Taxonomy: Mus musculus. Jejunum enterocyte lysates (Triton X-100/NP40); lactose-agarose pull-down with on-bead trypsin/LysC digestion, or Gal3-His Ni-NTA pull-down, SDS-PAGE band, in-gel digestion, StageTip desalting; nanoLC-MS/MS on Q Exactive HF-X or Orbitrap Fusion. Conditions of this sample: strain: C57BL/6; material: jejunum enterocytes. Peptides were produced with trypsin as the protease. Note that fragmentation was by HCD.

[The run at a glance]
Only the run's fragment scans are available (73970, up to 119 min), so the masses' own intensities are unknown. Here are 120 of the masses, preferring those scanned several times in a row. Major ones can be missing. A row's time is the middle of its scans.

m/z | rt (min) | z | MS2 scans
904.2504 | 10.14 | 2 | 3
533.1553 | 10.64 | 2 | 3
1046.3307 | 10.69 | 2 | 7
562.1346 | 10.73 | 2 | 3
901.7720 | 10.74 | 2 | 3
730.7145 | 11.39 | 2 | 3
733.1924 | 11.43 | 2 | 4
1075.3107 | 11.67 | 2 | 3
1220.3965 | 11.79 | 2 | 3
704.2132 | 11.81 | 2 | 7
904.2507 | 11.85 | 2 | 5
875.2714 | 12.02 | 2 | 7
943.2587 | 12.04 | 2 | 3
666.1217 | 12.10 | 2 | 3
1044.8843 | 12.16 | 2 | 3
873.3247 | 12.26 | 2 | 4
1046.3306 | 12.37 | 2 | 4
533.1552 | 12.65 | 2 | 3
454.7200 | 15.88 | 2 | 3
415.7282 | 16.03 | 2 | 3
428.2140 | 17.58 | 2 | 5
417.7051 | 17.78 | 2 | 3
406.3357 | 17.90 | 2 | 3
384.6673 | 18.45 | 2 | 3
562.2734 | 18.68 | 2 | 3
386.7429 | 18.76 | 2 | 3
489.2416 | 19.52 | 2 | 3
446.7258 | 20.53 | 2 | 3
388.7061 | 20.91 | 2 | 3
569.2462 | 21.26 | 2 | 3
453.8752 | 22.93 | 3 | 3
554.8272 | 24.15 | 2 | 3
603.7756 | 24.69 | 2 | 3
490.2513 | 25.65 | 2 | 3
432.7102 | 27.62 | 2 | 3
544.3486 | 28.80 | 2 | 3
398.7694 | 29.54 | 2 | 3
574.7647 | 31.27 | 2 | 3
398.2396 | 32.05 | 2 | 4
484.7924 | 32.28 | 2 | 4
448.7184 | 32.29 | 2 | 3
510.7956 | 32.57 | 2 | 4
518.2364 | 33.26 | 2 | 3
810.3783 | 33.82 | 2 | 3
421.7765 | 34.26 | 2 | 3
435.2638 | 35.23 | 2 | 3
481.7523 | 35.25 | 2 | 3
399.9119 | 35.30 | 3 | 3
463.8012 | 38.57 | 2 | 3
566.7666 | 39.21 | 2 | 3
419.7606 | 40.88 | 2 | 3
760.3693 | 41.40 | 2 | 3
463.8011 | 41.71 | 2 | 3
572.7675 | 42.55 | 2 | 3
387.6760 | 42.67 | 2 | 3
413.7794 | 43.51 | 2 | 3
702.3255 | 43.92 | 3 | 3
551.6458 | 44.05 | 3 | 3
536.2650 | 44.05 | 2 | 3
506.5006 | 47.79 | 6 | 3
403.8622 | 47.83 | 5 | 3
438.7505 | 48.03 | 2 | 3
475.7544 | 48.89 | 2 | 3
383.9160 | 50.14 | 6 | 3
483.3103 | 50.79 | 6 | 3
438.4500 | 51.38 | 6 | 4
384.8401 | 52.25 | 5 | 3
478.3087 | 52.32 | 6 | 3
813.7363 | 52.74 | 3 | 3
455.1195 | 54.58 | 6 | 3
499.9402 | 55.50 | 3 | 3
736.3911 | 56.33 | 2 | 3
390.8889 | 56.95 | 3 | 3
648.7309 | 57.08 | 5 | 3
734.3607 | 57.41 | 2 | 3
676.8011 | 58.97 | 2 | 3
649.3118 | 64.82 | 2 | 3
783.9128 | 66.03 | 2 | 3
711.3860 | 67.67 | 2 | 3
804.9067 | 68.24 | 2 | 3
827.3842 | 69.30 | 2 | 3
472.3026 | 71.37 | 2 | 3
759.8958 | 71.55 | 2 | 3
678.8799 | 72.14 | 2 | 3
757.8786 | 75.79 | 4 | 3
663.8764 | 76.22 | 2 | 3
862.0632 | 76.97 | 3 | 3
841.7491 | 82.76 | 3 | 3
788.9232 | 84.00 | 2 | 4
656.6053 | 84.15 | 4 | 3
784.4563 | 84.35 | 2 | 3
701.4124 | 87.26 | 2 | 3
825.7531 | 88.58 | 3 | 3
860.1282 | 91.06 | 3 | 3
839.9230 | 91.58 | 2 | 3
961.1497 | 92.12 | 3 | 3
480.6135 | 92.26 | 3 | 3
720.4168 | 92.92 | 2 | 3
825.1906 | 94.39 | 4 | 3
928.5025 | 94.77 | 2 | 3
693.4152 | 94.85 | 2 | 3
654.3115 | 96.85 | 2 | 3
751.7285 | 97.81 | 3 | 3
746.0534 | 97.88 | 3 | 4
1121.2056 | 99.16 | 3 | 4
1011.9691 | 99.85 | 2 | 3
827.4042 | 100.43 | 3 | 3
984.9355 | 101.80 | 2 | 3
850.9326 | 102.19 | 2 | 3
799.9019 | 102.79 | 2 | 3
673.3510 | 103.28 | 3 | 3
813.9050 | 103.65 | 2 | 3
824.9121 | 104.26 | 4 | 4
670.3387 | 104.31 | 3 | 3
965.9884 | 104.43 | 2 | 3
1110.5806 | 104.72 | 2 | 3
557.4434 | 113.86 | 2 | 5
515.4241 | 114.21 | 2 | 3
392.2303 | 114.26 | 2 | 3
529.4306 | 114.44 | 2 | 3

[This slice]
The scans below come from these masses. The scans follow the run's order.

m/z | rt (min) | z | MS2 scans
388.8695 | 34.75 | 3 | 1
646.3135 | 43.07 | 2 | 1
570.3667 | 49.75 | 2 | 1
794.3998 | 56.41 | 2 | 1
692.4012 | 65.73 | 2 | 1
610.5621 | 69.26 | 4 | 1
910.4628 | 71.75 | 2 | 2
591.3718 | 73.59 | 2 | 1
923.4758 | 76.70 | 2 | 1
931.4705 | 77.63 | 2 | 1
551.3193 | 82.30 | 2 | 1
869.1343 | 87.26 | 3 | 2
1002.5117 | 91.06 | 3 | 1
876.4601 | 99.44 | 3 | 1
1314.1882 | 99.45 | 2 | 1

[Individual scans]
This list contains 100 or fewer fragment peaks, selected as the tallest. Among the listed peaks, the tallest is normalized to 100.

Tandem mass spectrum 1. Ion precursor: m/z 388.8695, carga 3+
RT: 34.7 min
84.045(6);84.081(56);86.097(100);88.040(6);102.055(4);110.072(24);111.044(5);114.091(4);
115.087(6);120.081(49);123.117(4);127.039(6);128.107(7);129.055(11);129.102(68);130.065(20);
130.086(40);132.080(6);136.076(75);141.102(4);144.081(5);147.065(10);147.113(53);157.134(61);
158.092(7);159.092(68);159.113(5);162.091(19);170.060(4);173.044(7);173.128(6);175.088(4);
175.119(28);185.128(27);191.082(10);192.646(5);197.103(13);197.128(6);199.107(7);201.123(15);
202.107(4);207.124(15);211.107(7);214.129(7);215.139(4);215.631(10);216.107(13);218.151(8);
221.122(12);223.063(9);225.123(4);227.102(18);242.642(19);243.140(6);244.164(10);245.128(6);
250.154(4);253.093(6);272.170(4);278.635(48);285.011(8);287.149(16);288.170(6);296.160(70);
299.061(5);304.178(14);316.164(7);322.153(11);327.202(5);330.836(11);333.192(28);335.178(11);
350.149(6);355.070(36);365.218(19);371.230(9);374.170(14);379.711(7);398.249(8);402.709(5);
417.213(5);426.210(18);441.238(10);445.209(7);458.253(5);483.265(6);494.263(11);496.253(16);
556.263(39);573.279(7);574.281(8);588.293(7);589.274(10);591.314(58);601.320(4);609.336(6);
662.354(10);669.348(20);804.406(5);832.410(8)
Likeliest peptide: FRHDLYWK
P(correct): 0.99
Annotation:
m/z 147.11: y1
m/z 333.19: y2
m/z 496.25: y3
m/z 609.34: y4
m/z 304.18: b2
m/z 441.24: b3
m/z 221.12: b3 2+
m/z 556.26: b4
m/z 278.64: b4 2+
m/z 669.35: b5
m/z 335.18: b5 2+
m/z 832.41: b6
m/z 129.10: y1-H2O
m/z 130.09: y1-NH3
m/z 316.16: y2-NH3
m/z 287.15: b2-NH3
m/z 144.08: b2-NH3 2+
m/z 84.08: imm(K-NH3)
m/z 86.10: imm(L/I)
m/z 88.04: imm(D)
m/z 110.07: imm(H)
m/z 120.08: imm(F)
m/z 136.08: imm(Y)
m/z 159.09: imm(W)

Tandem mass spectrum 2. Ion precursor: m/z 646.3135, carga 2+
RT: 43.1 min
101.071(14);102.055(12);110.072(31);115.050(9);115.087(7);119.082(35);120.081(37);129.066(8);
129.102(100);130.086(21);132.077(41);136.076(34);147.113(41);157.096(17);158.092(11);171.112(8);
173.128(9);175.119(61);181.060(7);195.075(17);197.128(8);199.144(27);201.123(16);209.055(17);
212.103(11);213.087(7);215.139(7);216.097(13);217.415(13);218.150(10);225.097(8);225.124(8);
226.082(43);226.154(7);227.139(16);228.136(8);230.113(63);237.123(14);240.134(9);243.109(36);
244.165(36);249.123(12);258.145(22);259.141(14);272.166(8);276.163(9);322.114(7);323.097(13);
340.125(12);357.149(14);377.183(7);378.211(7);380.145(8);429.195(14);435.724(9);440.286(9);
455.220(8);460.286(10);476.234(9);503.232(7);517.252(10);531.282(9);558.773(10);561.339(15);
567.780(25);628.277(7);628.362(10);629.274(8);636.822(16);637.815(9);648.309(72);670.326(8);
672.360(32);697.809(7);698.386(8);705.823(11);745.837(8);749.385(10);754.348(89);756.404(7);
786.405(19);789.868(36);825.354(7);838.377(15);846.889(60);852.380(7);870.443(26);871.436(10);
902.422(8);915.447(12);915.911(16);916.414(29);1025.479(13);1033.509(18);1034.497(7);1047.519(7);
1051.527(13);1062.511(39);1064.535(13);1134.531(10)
Likeliest peptide: TQFENPVEEAK
P(correct): 0.99
Annotation:
m/z 147.11: y1
m/z 218.15: y2
m/z 476.23: y4
m/z 672.36: y6
m/z 786.41: y7
m/z 915.45: y8
m/z 1062.51: y9
m/z 230.11: b2
m/z 377.18: b3
m/z 129.10: y1-H2O
m/z 130.09: y1-NH3
m/z 201.12: y2-NH3
m/z 212.10: b2-H2O
m/z 213.09: b2-NH3
m/z 101.07: imm(Q)
m/z 102.06: imm(E)
m/z 120.08: imm(F)

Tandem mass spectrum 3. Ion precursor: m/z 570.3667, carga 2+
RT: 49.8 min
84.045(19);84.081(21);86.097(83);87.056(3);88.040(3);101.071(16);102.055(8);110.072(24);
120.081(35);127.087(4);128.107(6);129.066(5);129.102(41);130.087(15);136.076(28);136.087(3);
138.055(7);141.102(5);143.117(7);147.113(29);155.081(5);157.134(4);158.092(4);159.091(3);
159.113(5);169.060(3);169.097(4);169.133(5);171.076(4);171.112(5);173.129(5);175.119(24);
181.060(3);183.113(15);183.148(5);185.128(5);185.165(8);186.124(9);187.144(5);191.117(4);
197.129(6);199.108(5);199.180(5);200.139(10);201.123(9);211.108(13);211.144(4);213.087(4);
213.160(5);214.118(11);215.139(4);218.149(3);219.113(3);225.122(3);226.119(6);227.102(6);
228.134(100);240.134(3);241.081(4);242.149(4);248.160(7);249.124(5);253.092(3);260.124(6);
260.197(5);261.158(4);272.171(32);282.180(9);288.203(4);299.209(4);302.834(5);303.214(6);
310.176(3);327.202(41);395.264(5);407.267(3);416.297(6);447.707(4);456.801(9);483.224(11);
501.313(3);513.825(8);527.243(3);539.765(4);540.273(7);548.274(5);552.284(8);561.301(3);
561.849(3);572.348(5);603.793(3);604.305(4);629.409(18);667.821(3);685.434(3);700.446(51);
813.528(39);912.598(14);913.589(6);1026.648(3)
Likeliest peptide: LNVLANVIRK
P(correct): 0.99
Annotation:
m/z 147.11: y1
m/z 303.21: y2
m/z 416.30: y3
m/z 629.41: y5
m/z 700.45: y6
m/z 813.53: y7
m/z 407.27: y7 2+
m/z 912.60: y8
m/z 456.80: y8 2+
m/z 1026.65: y9
m/z 513.83: y9 2+
m/z 228.13: b2
m/z 327.20: b3
m/z 129.10: y1-H2O
m/z 130.09: y1-NH3
m/z 211.11: b2-NH3
m/z 310.18: b3-NH3
m/z 200.14: a2
m/z 299.21: a3
m/z 561.85: prec-NH3 2+
m/z 157.13: int LA-CO
m/z 185.13: int LA
m/z 185.17: int VL-CO
m/z 186.12: int NV-CO
m/z 213.16: int VL
m/z 214.12: int NV
m/z 84.08: imm(K-NH3)
m/z 86.10: imm(L/I)
m/z 87.06: imm(N)

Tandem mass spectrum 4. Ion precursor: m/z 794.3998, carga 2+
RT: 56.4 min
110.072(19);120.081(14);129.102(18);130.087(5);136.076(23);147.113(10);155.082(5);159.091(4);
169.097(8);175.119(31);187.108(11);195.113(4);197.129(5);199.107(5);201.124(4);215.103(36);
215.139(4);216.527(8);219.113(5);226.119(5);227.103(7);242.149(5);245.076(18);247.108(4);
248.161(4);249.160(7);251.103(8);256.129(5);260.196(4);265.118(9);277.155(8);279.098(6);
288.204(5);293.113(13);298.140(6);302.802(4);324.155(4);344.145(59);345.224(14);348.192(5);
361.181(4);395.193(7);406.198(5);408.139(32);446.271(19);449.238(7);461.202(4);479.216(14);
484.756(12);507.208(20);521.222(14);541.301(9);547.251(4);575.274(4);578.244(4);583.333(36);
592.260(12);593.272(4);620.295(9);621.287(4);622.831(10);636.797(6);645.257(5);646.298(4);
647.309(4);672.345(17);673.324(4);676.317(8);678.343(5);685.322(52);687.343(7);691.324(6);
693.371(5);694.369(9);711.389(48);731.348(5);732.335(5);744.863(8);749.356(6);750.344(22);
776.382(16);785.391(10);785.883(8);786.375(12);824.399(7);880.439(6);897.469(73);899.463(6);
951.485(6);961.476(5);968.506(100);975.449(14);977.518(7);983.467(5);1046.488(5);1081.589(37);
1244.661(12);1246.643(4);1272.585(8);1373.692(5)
Likeliest peptide: VDEYLAWQHTGLR
P(correct): 0.99
Annotation:
m/z 175.12: y1
m/z 288.20: y2
m/z 345.22: y3
m/z 446.27: y4
m/z 583.33: y5
m/z 711.39: y6
m/z 897.47: y7
m/z 449.24: y7 2+
m/z 968.51: y8
m/z 484.76: y8 2+
m/z 1081.59: y9
m/z 541.30: y9 2+
m/z 1244.66: y10
m/z 622.83: y10 2+
m/z 1373.69: y11
m/z 687.34: y11 2+
m/z 744.86: y12 2+
m/z 215.10: b2
m/z 344.15: b3
m/z 507.21: b4
m/z 620.30: b5
m/z 691.32: b6
m/z 693.37: y6-H2O
m/z 694.37: y6-NH3
m/z 880.44: y7-NH3
m/z 951.49: y8-NH3
m/z 678.34: y11-H2O 2+
m/z 673.32: b6-H2O
m/z 187.11: a2
m/z 479.22: a4
m/z 785.39: prec-H2O 2+
m/z 785.88: prec-NH3 2+
m/z 245.08: int DE
m/z 249.16: int YL-CO
m/z 265.12: int EY-CO
m/z 277.16: int YL
m/z 293.11: int EY
m/z 348.19: int YLA
m/z 406.20: int EYL
m/z 408.14: int DEY
m/z 521.22: int DEYL
m/z 110.07: imm(H)
m/z 136.08: imm(Y)
m/z 159.09: imm(W)

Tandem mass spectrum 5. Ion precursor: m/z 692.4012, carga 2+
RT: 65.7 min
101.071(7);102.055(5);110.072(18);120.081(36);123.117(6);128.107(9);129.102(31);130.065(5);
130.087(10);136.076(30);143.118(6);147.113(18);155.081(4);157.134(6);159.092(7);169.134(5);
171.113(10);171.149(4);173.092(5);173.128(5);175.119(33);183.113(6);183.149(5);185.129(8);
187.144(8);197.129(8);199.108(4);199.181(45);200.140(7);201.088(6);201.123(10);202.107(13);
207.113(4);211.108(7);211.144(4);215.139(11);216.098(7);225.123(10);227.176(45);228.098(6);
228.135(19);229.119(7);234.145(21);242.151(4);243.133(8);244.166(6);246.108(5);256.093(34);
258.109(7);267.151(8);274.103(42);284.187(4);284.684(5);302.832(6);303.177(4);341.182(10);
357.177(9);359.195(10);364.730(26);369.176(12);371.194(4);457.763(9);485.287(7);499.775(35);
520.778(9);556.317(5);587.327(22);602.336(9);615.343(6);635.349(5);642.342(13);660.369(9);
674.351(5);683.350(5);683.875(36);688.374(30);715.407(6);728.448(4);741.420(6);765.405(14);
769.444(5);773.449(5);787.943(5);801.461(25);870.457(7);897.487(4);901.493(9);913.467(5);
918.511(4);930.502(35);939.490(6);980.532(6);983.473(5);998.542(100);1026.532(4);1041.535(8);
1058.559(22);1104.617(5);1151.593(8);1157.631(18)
Likeliest peptide: LIVQELTGNLQR
P(correct): 0.99
Annotation:
m/z 175.12: y1
m/z 303.18: y2
m/z 587.33: y5
m/z 688.37: y6
m/z 801.46: y7
m/z 930.50: y8
m/z 1058.56: y9
m/z 1157.63: y10
m/z 227.18: b2
m/z 913.47: y8-NH3
m/z 1041.54: y9-NH3
m/z 520.78: y9-H2O 2+
m/z 199.18: a2
m/z 357.18: int VQE
m/z 371.19: int QEL
m/z 101.07: imm(Q)
m/z 102.06: imm(E)

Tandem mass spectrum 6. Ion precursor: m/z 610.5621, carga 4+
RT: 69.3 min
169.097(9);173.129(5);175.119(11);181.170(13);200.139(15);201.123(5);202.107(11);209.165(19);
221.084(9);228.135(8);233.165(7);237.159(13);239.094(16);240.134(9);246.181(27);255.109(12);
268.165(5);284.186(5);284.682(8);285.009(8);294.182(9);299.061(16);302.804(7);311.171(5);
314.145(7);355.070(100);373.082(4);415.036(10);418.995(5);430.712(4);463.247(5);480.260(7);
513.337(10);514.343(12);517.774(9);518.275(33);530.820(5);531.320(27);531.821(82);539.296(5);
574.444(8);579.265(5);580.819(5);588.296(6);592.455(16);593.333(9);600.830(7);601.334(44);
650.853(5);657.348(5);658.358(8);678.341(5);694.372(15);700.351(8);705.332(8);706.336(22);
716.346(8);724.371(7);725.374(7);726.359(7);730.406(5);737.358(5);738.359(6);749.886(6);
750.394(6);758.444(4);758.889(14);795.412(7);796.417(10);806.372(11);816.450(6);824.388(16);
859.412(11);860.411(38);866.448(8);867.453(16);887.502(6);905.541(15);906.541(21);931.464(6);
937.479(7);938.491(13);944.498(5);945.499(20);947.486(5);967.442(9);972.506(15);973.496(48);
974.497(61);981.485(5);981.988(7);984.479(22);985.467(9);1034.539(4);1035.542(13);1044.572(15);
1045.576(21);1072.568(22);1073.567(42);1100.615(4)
Likeliest peptide: NIIHGSDSVESAEKEIHLWFK
P(correct): 0.90
Annotation:
m/z 294.18: y2
m/z 480.26: y3
m/z 593.33: y4
m/z 730.41: y5
m/z 1100.62: y8
m/z 650.85: y10 2+
m/z 694.37: y11 2+
m/z 463.25: y11 3+
m/z 758.89: y12 2+
m/z 539.30: y13 3+
m/z 981.49: y17 2+
m/z 700.35: y18 3+
m/z 228.14: b2
m/z 737.36: b7
m/z 824.39: b8
m/z 749.89: y12-H2O 2+
m/z 750.39: y12-NH3 2+
m/z 518.28: b5-NH3
m/z 806.37: b8-H2O
m/z 200.14: a2
m/z 981.99: y17 2+ isotope

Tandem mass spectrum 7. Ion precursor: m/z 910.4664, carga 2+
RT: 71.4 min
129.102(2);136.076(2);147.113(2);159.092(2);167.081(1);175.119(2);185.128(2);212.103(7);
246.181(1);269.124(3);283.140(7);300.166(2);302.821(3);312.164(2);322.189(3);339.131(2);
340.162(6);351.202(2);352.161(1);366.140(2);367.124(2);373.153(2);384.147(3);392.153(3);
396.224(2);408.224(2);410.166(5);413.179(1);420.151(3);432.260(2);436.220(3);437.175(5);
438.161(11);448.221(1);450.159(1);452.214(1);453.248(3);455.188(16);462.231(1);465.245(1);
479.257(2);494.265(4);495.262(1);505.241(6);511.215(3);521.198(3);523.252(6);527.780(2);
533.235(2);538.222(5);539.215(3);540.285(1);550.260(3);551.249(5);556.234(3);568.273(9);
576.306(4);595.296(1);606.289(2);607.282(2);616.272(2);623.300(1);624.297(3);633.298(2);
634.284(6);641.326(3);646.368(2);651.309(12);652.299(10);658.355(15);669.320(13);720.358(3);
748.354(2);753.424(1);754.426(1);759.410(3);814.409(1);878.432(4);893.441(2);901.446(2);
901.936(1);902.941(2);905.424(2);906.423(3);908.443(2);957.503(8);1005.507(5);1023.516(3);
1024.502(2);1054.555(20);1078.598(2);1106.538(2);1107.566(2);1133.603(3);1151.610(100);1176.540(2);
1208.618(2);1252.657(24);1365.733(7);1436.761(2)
Likeliest peptide: DGPNALTPPPTTPEWVK
P(correct): 0.99
Annotation:
m/z 147.11: y1
m/z 246.18: y2
m/z 432.26: y3
m/z 658.36: y5
m/z 759.41: y6
m/z 957.50: y8
m/z 479.26: y8 2+
m/z 1054.56: y9
m/z 527.78: y9 2+
m/z 1151.61: y10
m/z 576.31: y10 2+
m/z 1252.66: y11
m/z 1365.73: y12
m/z 384.15: b4
m/z 455.19: b5
m/z 568.27: b6
m/z 669.32: b7
m/z 129.10: y1-H2O
m/z 641.33: y5-NH3
m/z 1133.60: y10-H2O
m/z 366.14: b4-H2O
m/z 367.12: b4-NH3
m/z 437.18: b5-H2O
m/z 438.16: b5-NH3
m/z 550.26: b6-H2O
m/z 551.25: b6-NH3
m/z 651.31: b7-H2O
m/z 652.30: b7-NH3
m/z 185.13: int AL
m/z 212.10: int PN
m/z 269.12: int GPN
m/z 283.14: int PNA
m/z 340.16: int GPNA
m/z 396.22: int PNAL
m/z 413.18: int PEW
m/z 623.30: int PPTTPE
m/z 159.09: imm(W)

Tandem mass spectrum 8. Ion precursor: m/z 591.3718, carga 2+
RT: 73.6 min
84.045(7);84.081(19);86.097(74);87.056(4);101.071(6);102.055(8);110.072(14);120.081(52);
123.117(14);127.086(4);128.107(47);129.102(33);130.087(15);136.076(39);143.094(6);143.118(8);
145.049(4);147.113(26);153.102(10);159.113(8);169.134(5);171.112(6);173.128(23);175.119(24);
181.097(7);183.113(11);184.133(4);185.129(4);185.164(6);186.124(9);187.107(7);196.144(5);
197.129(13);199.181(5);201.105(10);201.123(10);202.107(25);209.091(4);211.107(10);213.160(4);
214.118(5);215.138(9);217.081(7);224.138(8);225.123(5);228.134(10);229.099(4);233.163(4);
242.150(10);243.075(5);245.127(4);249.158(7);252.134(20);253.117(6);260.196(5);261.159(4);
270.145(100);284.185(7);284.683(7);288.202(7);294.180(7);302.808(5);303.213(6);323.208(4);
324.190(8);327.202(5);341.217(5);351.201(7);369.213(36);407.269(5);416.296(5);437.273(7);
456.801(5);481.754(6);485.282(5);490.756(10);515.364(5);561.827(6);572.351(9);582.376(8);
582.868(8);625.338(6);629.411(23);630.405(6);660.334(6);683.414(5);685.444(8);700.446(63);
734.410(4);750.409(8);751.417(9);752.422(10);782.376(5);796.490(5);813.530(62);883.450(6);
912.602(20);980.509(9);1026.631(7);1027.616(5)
Relative to scan 3, this peptide measures about 42.01 Da heavier. Shared peaks include scan 3's y3, y5, y6, y7, y7 2+, y8, y8 2+ and y9. Moved by the same mass: that scan's b2 to 270.15, b3 to 369.21.
Likeliest peptide: [Acetyl]-LNVLANVIRK
P(correct): 0.80
Annotation:
m/z 147.11: y1
m/z 303.21: y2
m/z 416.30: y3
m/z 515.36: y4
m/z 629.41: y5
m/z 700.45: y6
m/z 813.53: y7
m/z 407.27: y7 2+
m/z 912.60: y8
m/z 456.80: y8 2+
m/z 1026.63: y9
m/z 270.15: b2
m/z 369.21: b3
m/z 129.10: y1-H2O
m/z 130.09: y1-NH3
m/z 683.41: y6-NH3
m/z 252.13: b2-H2O
m/z 253.12: b2-NH3
m/z 351.20: b3-H2O
m/z 128.11: a1
m/z 242.15: a2
m/z 341.22: a3
m/z 185.13: int LA
m/z 185.16: int VL-CO
m/z 186.12: int NV-CO
m/z 213.16: int VL
m/z 214.12: int NV
m/z 327.20: int NVL
m/z 84.08: imm(K-NH3)
m/z 86.10: imm(L/I)
m/z 87.06: imm(N)

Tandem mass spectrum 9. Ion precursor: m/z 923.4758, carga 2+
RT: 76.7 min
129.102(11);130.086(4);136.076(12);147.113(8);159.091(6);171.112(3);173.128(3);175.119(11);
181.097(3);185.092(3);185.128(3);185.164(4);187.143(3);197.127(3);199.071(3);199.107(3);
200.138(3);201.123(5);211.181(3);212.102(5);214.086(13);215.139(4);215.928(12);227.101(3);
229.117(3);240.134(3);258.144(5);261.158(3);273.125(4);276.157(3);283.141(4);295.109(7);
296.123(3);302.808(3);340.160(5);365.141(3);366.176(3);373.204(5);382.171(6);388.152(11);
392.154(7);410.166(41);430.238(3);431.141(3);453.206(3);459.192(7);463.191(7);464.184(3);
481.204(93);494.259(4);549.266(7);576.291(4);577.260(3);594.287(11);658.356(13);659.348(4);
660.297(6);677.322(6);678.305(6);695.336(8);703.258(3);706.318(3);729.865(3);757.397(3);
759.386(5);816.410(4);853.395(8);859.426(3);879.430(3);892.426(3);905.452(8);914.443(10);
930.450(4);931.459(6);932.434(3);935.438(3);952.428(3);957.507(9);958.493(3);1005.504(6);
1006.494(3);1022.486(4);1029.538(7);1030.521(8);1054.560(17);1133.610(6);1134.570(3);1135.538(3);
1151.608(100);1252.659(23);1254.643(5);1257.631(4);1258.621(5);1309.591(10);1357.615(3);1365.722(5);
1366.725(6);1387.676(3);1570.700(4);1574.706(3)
Relative to scan 7, this peptide measures about 26.02 Da heavier. Recurring here: scan 7's y1, y5, y8, y9, y10 and y11. Shifted by that mass: that scan's b4 to 410.17, b5 to 481.20, b6 to 594.29, b7 to 695.34.
Likeliest peptide: [Delta:H(2)C(2)]-DGPNALTPPPTTPEWVK
P(correct): 0.85
Annotation:
m/z 147.11: y1
m/z 658.36: y5
m/z 957.51: y8
m/z 1054.56: y9
m/z 1151.61: y10
m/z 1252.66: y11
m/z 199.07: b2
m/z 296.12: b3
m/z 410.17: b4
m/z 481.20: b5
m/z 594.29: b6
m/z 695.34: b7
m/z 129.10: y1-H2O
m/z 130.09: y1-NH3
m/z 1133.61: y10-H2O
m/z 1134.57: y10-NH3
m/z 392.15: b4-H2O
m/z 463.19: b5-H2O
m/z 577.26: b6-NH3
m/z 677.32: b7-H2O
m/z 678.31: b7-NH3
m/z 382.17: a4
m/z 453.21: a5
m/z 171.11: int TP-CO
m/z 181.10: int TP-H2O
m/z 185.13: int AL
m/z 187.14: int LT-CO
m/z 197.13: int LT-H2O
m/z 199.11: int TP
m/z 212.10: int PN
m/z 215.14: int LT
m/z 227.10: int PE
m/z 283.14: int PNA
m/z 340.16: int GPNA
m/z 494.26: int PPPTT
m/z 159.09: imm(W)

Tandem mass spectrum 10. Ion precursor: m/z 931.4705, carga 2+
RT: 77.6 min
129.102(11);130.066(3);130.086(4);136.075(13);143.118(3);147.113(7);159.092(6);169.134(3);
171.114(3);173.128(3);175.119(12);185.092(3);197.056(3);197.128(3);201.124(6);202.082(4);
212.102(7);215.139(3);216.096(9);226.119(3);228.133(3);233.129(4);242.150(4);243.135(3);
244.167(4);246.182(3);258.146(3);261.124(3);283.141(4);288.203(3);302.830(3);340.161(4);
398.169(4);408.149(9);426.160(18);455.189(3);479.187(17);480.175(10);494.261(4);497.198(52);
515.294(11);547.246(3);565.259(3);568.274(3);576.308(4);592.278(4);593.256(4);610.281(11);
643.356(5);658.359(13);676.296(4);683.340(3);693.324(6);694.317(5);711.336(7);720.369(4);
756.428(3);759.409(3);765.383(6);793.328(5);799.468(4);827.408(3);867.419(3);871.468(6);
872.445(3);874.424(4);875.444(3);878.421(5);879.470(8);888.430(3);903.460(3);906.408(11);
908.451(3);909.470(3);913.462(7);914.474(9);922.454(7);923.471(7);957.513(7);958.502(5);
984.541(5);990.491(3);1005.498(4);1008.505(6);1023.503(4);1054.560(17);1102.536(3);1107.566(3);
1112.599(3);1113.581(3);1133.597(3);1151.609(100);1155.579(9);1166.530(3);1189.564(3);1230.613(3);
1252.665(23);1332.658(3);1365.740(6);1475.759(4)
Likeliest peptide: [Acetyl]-DGPNALTPPPTTPEWVK
P(correct): 0.45
Annotation:
m/z 147.11: y1
m/z 246.18: y2
m/z 658.36: y5
m/z 759.41: y6
m/z 957.51: y8
m/z 1054.56: y9
m/z 1151.61: y10
m/z 576.31: y10 2+
m/z 1252.67: y11
m/z 1365.74: y12
m/z 426.16: b4
m/z 497.20: b5
m/z 610.28: b6
m/z 711.34: b7
m/z 129.10: y1-H2O
m/z 130.09: y1-NH3
m/z 1133.60: y10-H2O
m/z 197.06: b2-H2O
m/z 408.15: b4-H2O
m/z 479.19: b5-H2O
m/z 480.18: b5-NH3
m/z 592.28: b6-H2O
m/z 593.26: b6-NH3
m/z 693.32: b7-H2O
m/z 694.32: b7-NH3
m/z 398.17: a4
m/z 683.34: a7
m/z 922.45: prec-H2O 2+
m/z 197.13: int LT-H2O
m/z 212.10: int PN
m/z 215.14: int LT
m/z 283.14: int PNA
m/z 340.16: int GPNA
m/z 494.26: int PPPTT
m/z 159.09: imm(W)

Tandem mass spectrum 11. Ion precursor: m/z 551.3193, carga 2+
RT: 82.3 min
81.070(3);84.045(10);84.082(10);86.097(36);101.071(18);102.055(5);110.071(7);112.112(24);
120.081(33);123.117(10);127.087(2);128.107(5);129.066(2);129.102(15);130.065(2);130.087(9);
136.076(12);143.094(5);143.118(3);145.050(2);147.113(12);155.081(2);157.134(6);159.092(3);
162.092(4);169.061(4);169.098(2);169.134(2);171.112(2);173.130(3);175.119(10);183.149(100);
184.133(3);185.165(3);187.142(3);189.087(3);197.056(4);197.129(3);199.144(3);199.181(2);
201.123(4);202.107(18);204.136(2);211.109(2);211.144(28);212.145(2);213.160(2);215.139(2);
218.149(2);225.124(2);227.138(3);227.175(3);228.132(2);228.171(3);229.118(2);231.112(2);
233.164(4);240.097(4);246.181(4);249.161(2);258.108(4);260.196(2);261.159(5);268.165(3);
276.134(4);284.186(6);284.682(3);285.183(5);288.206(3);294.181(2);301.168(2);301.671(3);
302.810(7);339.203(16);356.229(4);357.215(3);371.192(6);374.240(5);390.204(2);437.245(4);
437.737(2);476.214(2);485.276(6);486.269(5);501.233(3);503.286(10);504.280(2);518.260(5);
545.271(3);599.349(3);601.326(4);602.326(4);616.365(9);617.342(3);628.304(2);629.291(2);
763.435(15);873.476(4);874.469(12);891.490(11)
Likeliest peptide: [Delta:H(2)C(2)]-ALQFLEQVK
P(correct): 0.85
Annotation:
m/z 147.11: y1
m/z 246.18: y2
m/z 374.24: y3
m/z 503.29: y4
m/z 616.37: y5
m/z 763.44: y6
m/z 891.49: y7
m/z 211.14: b2
m/z 339.20: b3
m/z 486.27: b4
m/z 599.35: b5
m/z 129.10: y1-H2O
m/z 130.09: y1-NH3
m/z 228.17: y2-H2O
m/z 356.23: y3-H2O
m/z 357.22: y3-NH3
m/z 485.28: y4-H2O
m/z 873.48: y7-H2O
m/z 874.47: y7-NH3
m/z 437.25: y7-H2O 2+
m/z 437.74: y7-NH3 2+
m/z 183.15: a2
m/z 228.13: int QV
m/z 233.16: int FL-CO
m/z 240.10: int EQ-H2O
m/z 258.11: int EQ
m/z 261.16: int FL
m/z 276.13: int QF
m/z 371.19: int LEQ
m/z 390.20: int FLE
m/z 518.26: int QFLE
m/z 84.05: imm(E-H2O)
m/z 84.08: imm(K-NH3)
m/z 86.10: imm(L/I)
m/z 101.07: imm(Q)
m/z 102.06: imm(E)
m/z 120.08: imm(F)

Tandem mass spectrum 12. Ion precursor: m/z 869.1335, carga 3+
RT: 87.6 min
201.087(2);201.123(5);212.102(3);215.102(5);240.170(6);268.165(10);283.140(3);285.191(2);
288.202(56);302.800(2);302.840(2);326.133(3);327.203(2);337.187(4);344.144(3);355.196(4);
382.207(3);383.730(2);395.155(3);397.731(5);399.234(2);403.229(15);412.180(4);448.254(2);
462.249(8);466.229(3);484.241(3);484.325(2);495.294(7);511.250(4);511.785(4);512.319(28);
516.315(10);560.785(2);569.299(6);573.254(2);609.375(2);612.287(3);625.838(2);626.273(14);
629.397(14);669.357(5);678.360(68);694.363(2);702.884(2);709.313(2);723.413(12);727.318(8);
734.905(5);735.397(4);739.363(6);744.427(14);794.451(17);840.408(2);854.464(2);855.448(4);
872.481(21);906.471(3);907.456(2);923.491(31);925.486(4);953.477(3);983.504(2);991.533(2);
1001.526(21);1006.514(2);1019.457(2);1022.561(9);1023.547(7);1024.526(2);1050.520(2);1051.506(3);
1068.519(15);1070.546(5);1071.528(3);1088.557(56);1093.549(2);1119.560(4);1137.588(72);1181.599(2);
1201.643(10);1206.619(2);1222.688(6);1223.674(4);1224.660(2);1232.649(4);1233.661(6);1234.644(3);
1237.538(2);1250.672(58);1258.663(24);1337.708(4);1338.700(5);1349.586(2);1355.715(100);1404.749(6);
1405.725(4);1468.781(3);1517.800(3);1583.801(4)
Likeliest peptide: KGVNLPNAEVDLPGLSEQDLLDLR
P(correct): 0.99
Annotation:
m/z 288.20: y2
m/z 403.23: y3
m/z 516.32: y4
m/z 629.40: y5
m/z 744.43: y6
m/z 872.48: y7
m/z 1001.53: y8
m/z 1088.56: y9
m/z 1201.64: y10
m/z 1258.66: y11
m/z 1355.72: y12
m/z 678.36: y12 2+
m/z 1468.78: y13
m/z 734.91: y13 2+
m/z 906.47: y16 2+
m/z 285.19: b3
m/z 399.23: b4
m/z 512.32: b5
m/z 609.38: b6
m/z 723.41: b7
m/z 794.45: b8
m/z 397.73: b8 2+
m/z 923.49: b9
m/z 462.25: b9 2+
m/z 1022.56: b10
m/z 511.79: b10 2+
m/z 1137.59: b11
m/z 569.30: b11 2+
m/z 1250.67: b12
m/z 625.84: b12 2+
m/z 1404.75: b14
m/z 702.88: b14 2+
m/z 854.46: y7-H2O
m/z 855.45: y7-NH3
m/z 983.50: y8-H2O
m/z 1070.55: y9-H2O
m/z 1071.53: y9-NH3
m/z 1337.71: y12-H2O
m/z 1338.70: y12-NH3
m/z 669.36: y12-H2O 2+
m/z 268.17: b3-NH3
m/z 382.21: b4-NH3
m/z 495.29: b5-NH3
m/z 560.79: b11-NH3 2+
m/z 1232.65: b12-H2O
m/z 694.36: b14-NH3 2+
m/z 484.33: a5
m/z 201.09: int AE
m/z 201.12: int LS
m/z 212.10: int PN
m/z 215.10: int VD
m/z 283.14: int PNA
m/z 326.13: int EVD-H2O
m/z 327.20: int VNL
m/z 344.14: int EVD
m/z 355.20: int PGLS
m/z 412.18: int PNAE
m/z 484.24: int PGLSE
m/z 511.25: int PNAEV
m/z 626.27: int PNAEVD

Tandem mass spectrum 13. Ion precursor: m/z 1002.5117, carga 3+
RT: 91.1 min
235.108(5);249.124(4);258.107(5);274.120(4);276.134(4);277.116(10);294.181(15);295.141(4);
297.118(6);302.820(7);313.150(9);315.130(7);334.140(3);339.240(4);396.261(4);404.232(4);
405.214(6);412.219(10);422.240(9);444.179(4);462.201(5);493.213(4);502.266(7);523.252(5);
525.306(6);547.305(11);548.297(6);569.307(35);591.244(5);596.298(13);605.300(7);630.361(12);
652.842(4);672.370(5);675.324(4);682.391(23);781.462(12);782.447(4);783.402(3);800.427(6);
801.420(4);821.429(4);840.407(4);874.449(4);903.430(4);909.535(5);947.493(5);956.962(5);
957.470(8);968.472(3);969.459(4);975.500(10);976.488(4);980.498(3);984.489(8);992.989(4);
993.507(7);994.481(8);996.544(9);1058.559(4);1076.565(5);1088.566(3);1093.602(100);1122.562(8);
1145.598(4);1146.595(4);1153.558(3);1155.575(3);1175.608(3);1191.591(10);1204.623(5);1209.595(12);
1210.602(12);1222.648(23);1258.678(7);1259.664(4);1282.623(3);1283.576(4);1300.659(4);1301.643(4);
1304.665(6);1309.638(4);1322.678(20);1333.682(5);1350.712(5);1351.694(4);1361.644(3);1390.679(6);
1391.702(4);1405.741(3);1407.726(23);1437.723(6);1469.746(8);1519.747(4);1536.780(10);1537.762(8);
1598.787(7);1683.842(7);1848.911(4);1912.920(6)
Likeliest peptide: FSGPLKPM[Oxidation]TFSIFEGQEPSQVIFQFK
P(correct): 0.99
Annotation:
m/z 294.18: y2
m/z 422.24: y3
m/z 569.31: y4
m/z 682.39: y5
m/z 781.46: y6
m/z 996.54: y8
m/z 1093.60: y9
m/z 547.31: y9 2+
m/z 1222.65: y10
m/z 1350.71: y11
m/z 1407.73: y12
m/z 1536.78: y13
m/z 1683.84: y14
m/z 235.11: b2
m/z 502.27: b5
m/z 630.36: b6
m/z 874.45: b8
m/z 975.50: b9
m/z 1122.56: b10
m/z 1209.60: b11
m/z 605.30: b11 2+
m/z 1322.68: b12
m/z 1469.75: b13
m/z 1598.79: b14
m/z 1912.92: b17
m/z 956.96: b17 2+
m/z 404.23: y3-H2O
m/z 405.21: y3-NH3
m/z 1076.57: y9-NH3
m/z 1204.62: y10-H2O
m/z 1333.68: y11-NH3
m/z 1519.75: y13-NH3
m/z 1300.66: y22-NH3 2+
m/z 274.12: b3-H2O
m/z 1058.56: b10-CH4SO
m/z 1145.60: b11-CH4SO
m/z 1191.59: b11-H2O
m/z 596.30: b11-H2O 2+
m/z 1258.68: b12-CH4SO
m/z 1304.67: b12-H2O
m/z 652.84: b12-H2O 2+
m/z 1405.74: b13-CH4SO
m/z 1848.91: b17-CH4SO
m/z 1153.56: b21-H2O 2+
m/z 1210.60: b22-NH3 2+
m/z 249.12: int TF
m/z 258.11: int QE
m/z 276.13: int FQ
m/z 277.12: int FE
m/z 295.14: int PSQ-H2O
m/z 297.12: int EGQ-H2O
m/z 313.15: int PSQ
m/z 315.13: int EGQ
m/z 334.14: int FEG
m/z 339.24: int PLK
m/z 396.26: int GPLK
m/z 412.22: int PSQV
m/z 462.20: int FEGQ
m/z 493.21: int PM[Oxidation]TF
m/z 525.31: int PSQVI
m/z 672.37: int PSQVIF
m/z 957.47: b17 2+ isotope
m/z 1146.60: b11-CH4SO isotope

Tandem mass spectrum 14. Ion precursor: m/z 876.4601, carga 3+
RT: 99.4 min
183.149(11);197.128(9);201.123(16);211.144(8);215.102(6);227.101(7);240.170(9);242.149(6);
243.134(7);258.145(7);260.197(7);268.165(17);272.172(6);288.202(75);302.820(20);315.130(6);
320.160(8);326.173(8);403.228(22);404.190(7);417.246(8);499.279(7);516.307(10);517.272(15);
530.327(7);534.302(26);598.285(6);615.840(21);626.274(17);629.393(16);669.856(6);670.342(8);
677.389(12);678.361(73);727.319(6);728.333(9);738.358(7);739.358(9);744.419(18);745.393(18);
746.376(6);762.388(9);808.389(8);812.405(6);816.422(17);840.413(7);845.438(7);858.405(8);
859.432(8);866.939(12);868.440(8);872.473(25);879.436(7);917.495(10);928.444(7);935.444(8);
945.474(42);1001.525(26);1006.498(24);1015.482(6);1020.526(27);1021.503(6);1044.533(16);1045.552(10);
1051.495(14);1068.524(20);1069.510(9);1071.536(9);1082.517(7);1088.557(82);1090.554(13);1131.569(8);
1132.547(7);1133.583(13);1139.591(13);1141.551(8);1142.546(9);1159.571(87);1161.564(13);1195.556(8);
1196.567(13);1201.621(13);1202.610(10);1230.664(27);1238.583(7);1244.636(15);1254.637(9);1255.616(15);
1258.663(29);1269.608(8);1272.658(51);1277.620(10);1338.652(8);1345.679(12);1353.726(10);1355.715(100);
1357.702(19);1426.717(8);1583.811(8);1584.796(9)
Likeliest peptide: none found

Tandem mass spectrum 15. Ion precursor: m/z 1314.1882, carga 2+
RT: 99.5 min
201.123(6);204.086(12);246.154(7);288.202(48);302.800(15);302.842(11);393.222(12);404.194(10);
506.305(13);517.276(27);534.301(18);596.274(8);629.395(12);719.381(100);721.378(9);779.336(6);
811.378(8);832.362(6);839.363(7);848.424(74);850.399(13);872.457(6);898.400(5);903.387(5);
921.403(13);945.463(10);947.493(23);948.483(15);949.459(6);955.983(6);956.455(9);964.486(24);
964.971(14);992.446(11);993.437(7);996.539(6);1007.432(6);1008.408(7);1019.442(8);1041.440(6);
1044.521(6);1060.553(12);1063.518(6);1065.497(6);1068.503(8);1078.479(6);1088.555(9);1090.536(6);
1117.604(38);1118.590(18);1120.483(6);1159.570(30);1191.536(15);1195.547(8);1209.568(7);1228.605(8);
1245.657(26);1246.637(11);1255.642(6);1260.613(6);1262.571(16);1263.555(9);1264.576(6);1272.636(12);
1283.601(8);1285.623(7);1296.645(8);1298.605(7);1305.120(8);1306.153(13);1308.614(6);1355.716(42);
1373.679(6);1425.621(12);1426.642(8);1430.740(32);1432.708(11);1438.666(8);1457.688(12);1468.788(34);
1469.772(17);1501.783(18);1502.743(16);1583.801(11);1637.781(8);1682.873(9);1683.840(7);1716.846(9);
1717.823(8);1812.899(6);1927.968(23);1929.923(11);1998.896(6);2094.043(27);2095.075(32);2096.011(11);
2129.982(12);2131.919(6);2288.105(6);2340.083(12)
Likeliest peptide: KGVNLPNAEVDLPGLSEQDLLDLR plus a sodium ion in place of a proton (+21.982 Da), site not determined
P(correct): 0.40
Annotation:
m/z 288.20: y2
m/z 629.40: y5
m/z 1088.56: y9
m/z 1355.72: y12
m/z 1468.79: y13
m/z 1583.80: y14
m/z 1682.87: y15
m/z 945.46: b9
m/z 1044.52: b10
m/z 1159.57: b11
m/z 1272.64: b12
m/z 1255.64: b12-NH3
m/z 2094.04: b20-H2O

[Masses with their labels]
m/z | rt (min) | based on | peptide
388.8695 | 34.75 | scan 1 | FRHDLYWK
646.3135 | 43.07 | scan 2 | TQFENPVEEAK
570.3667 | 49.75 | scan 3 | LNVLANVIRK
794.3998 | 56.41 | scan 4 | VDEYLAWQHTGLR
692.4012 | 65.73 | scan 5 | LIVQELTGNLQR
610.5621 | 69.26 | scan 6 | NIIHGSDSVESAEKEIHLWFK
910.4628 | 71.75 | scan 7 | DGPNALTPPPTTPEWVK
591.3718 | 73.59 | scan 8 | [Acetyl]-LNVLANVIRK (uncertain)
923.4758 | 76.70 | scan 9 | [Delta:H(2)C(2)]-DGPNALTPPPTTPEWVK
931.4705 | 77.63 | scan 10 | [Acetyl]-DGPNALTPPPTTPEWVK (only a guess)
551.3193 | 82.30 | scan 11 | [Delta:H(2)C(2)]-ALQFLEQVK
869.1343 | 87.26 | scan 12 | KGVNLPNAEVDLPGLSEQDLLDLR
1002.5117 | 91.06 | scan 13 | FSGPLKPM[Oxidation]TFSIFEGQEPSQVIFQFK
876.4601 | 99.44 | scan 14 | not assigned
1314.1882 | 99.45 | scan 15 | KGVNLPNAEVDLPGLSEQDLLDLR + a sodium ion in place of a proton (+21.982 Da) (site open) (only a guess)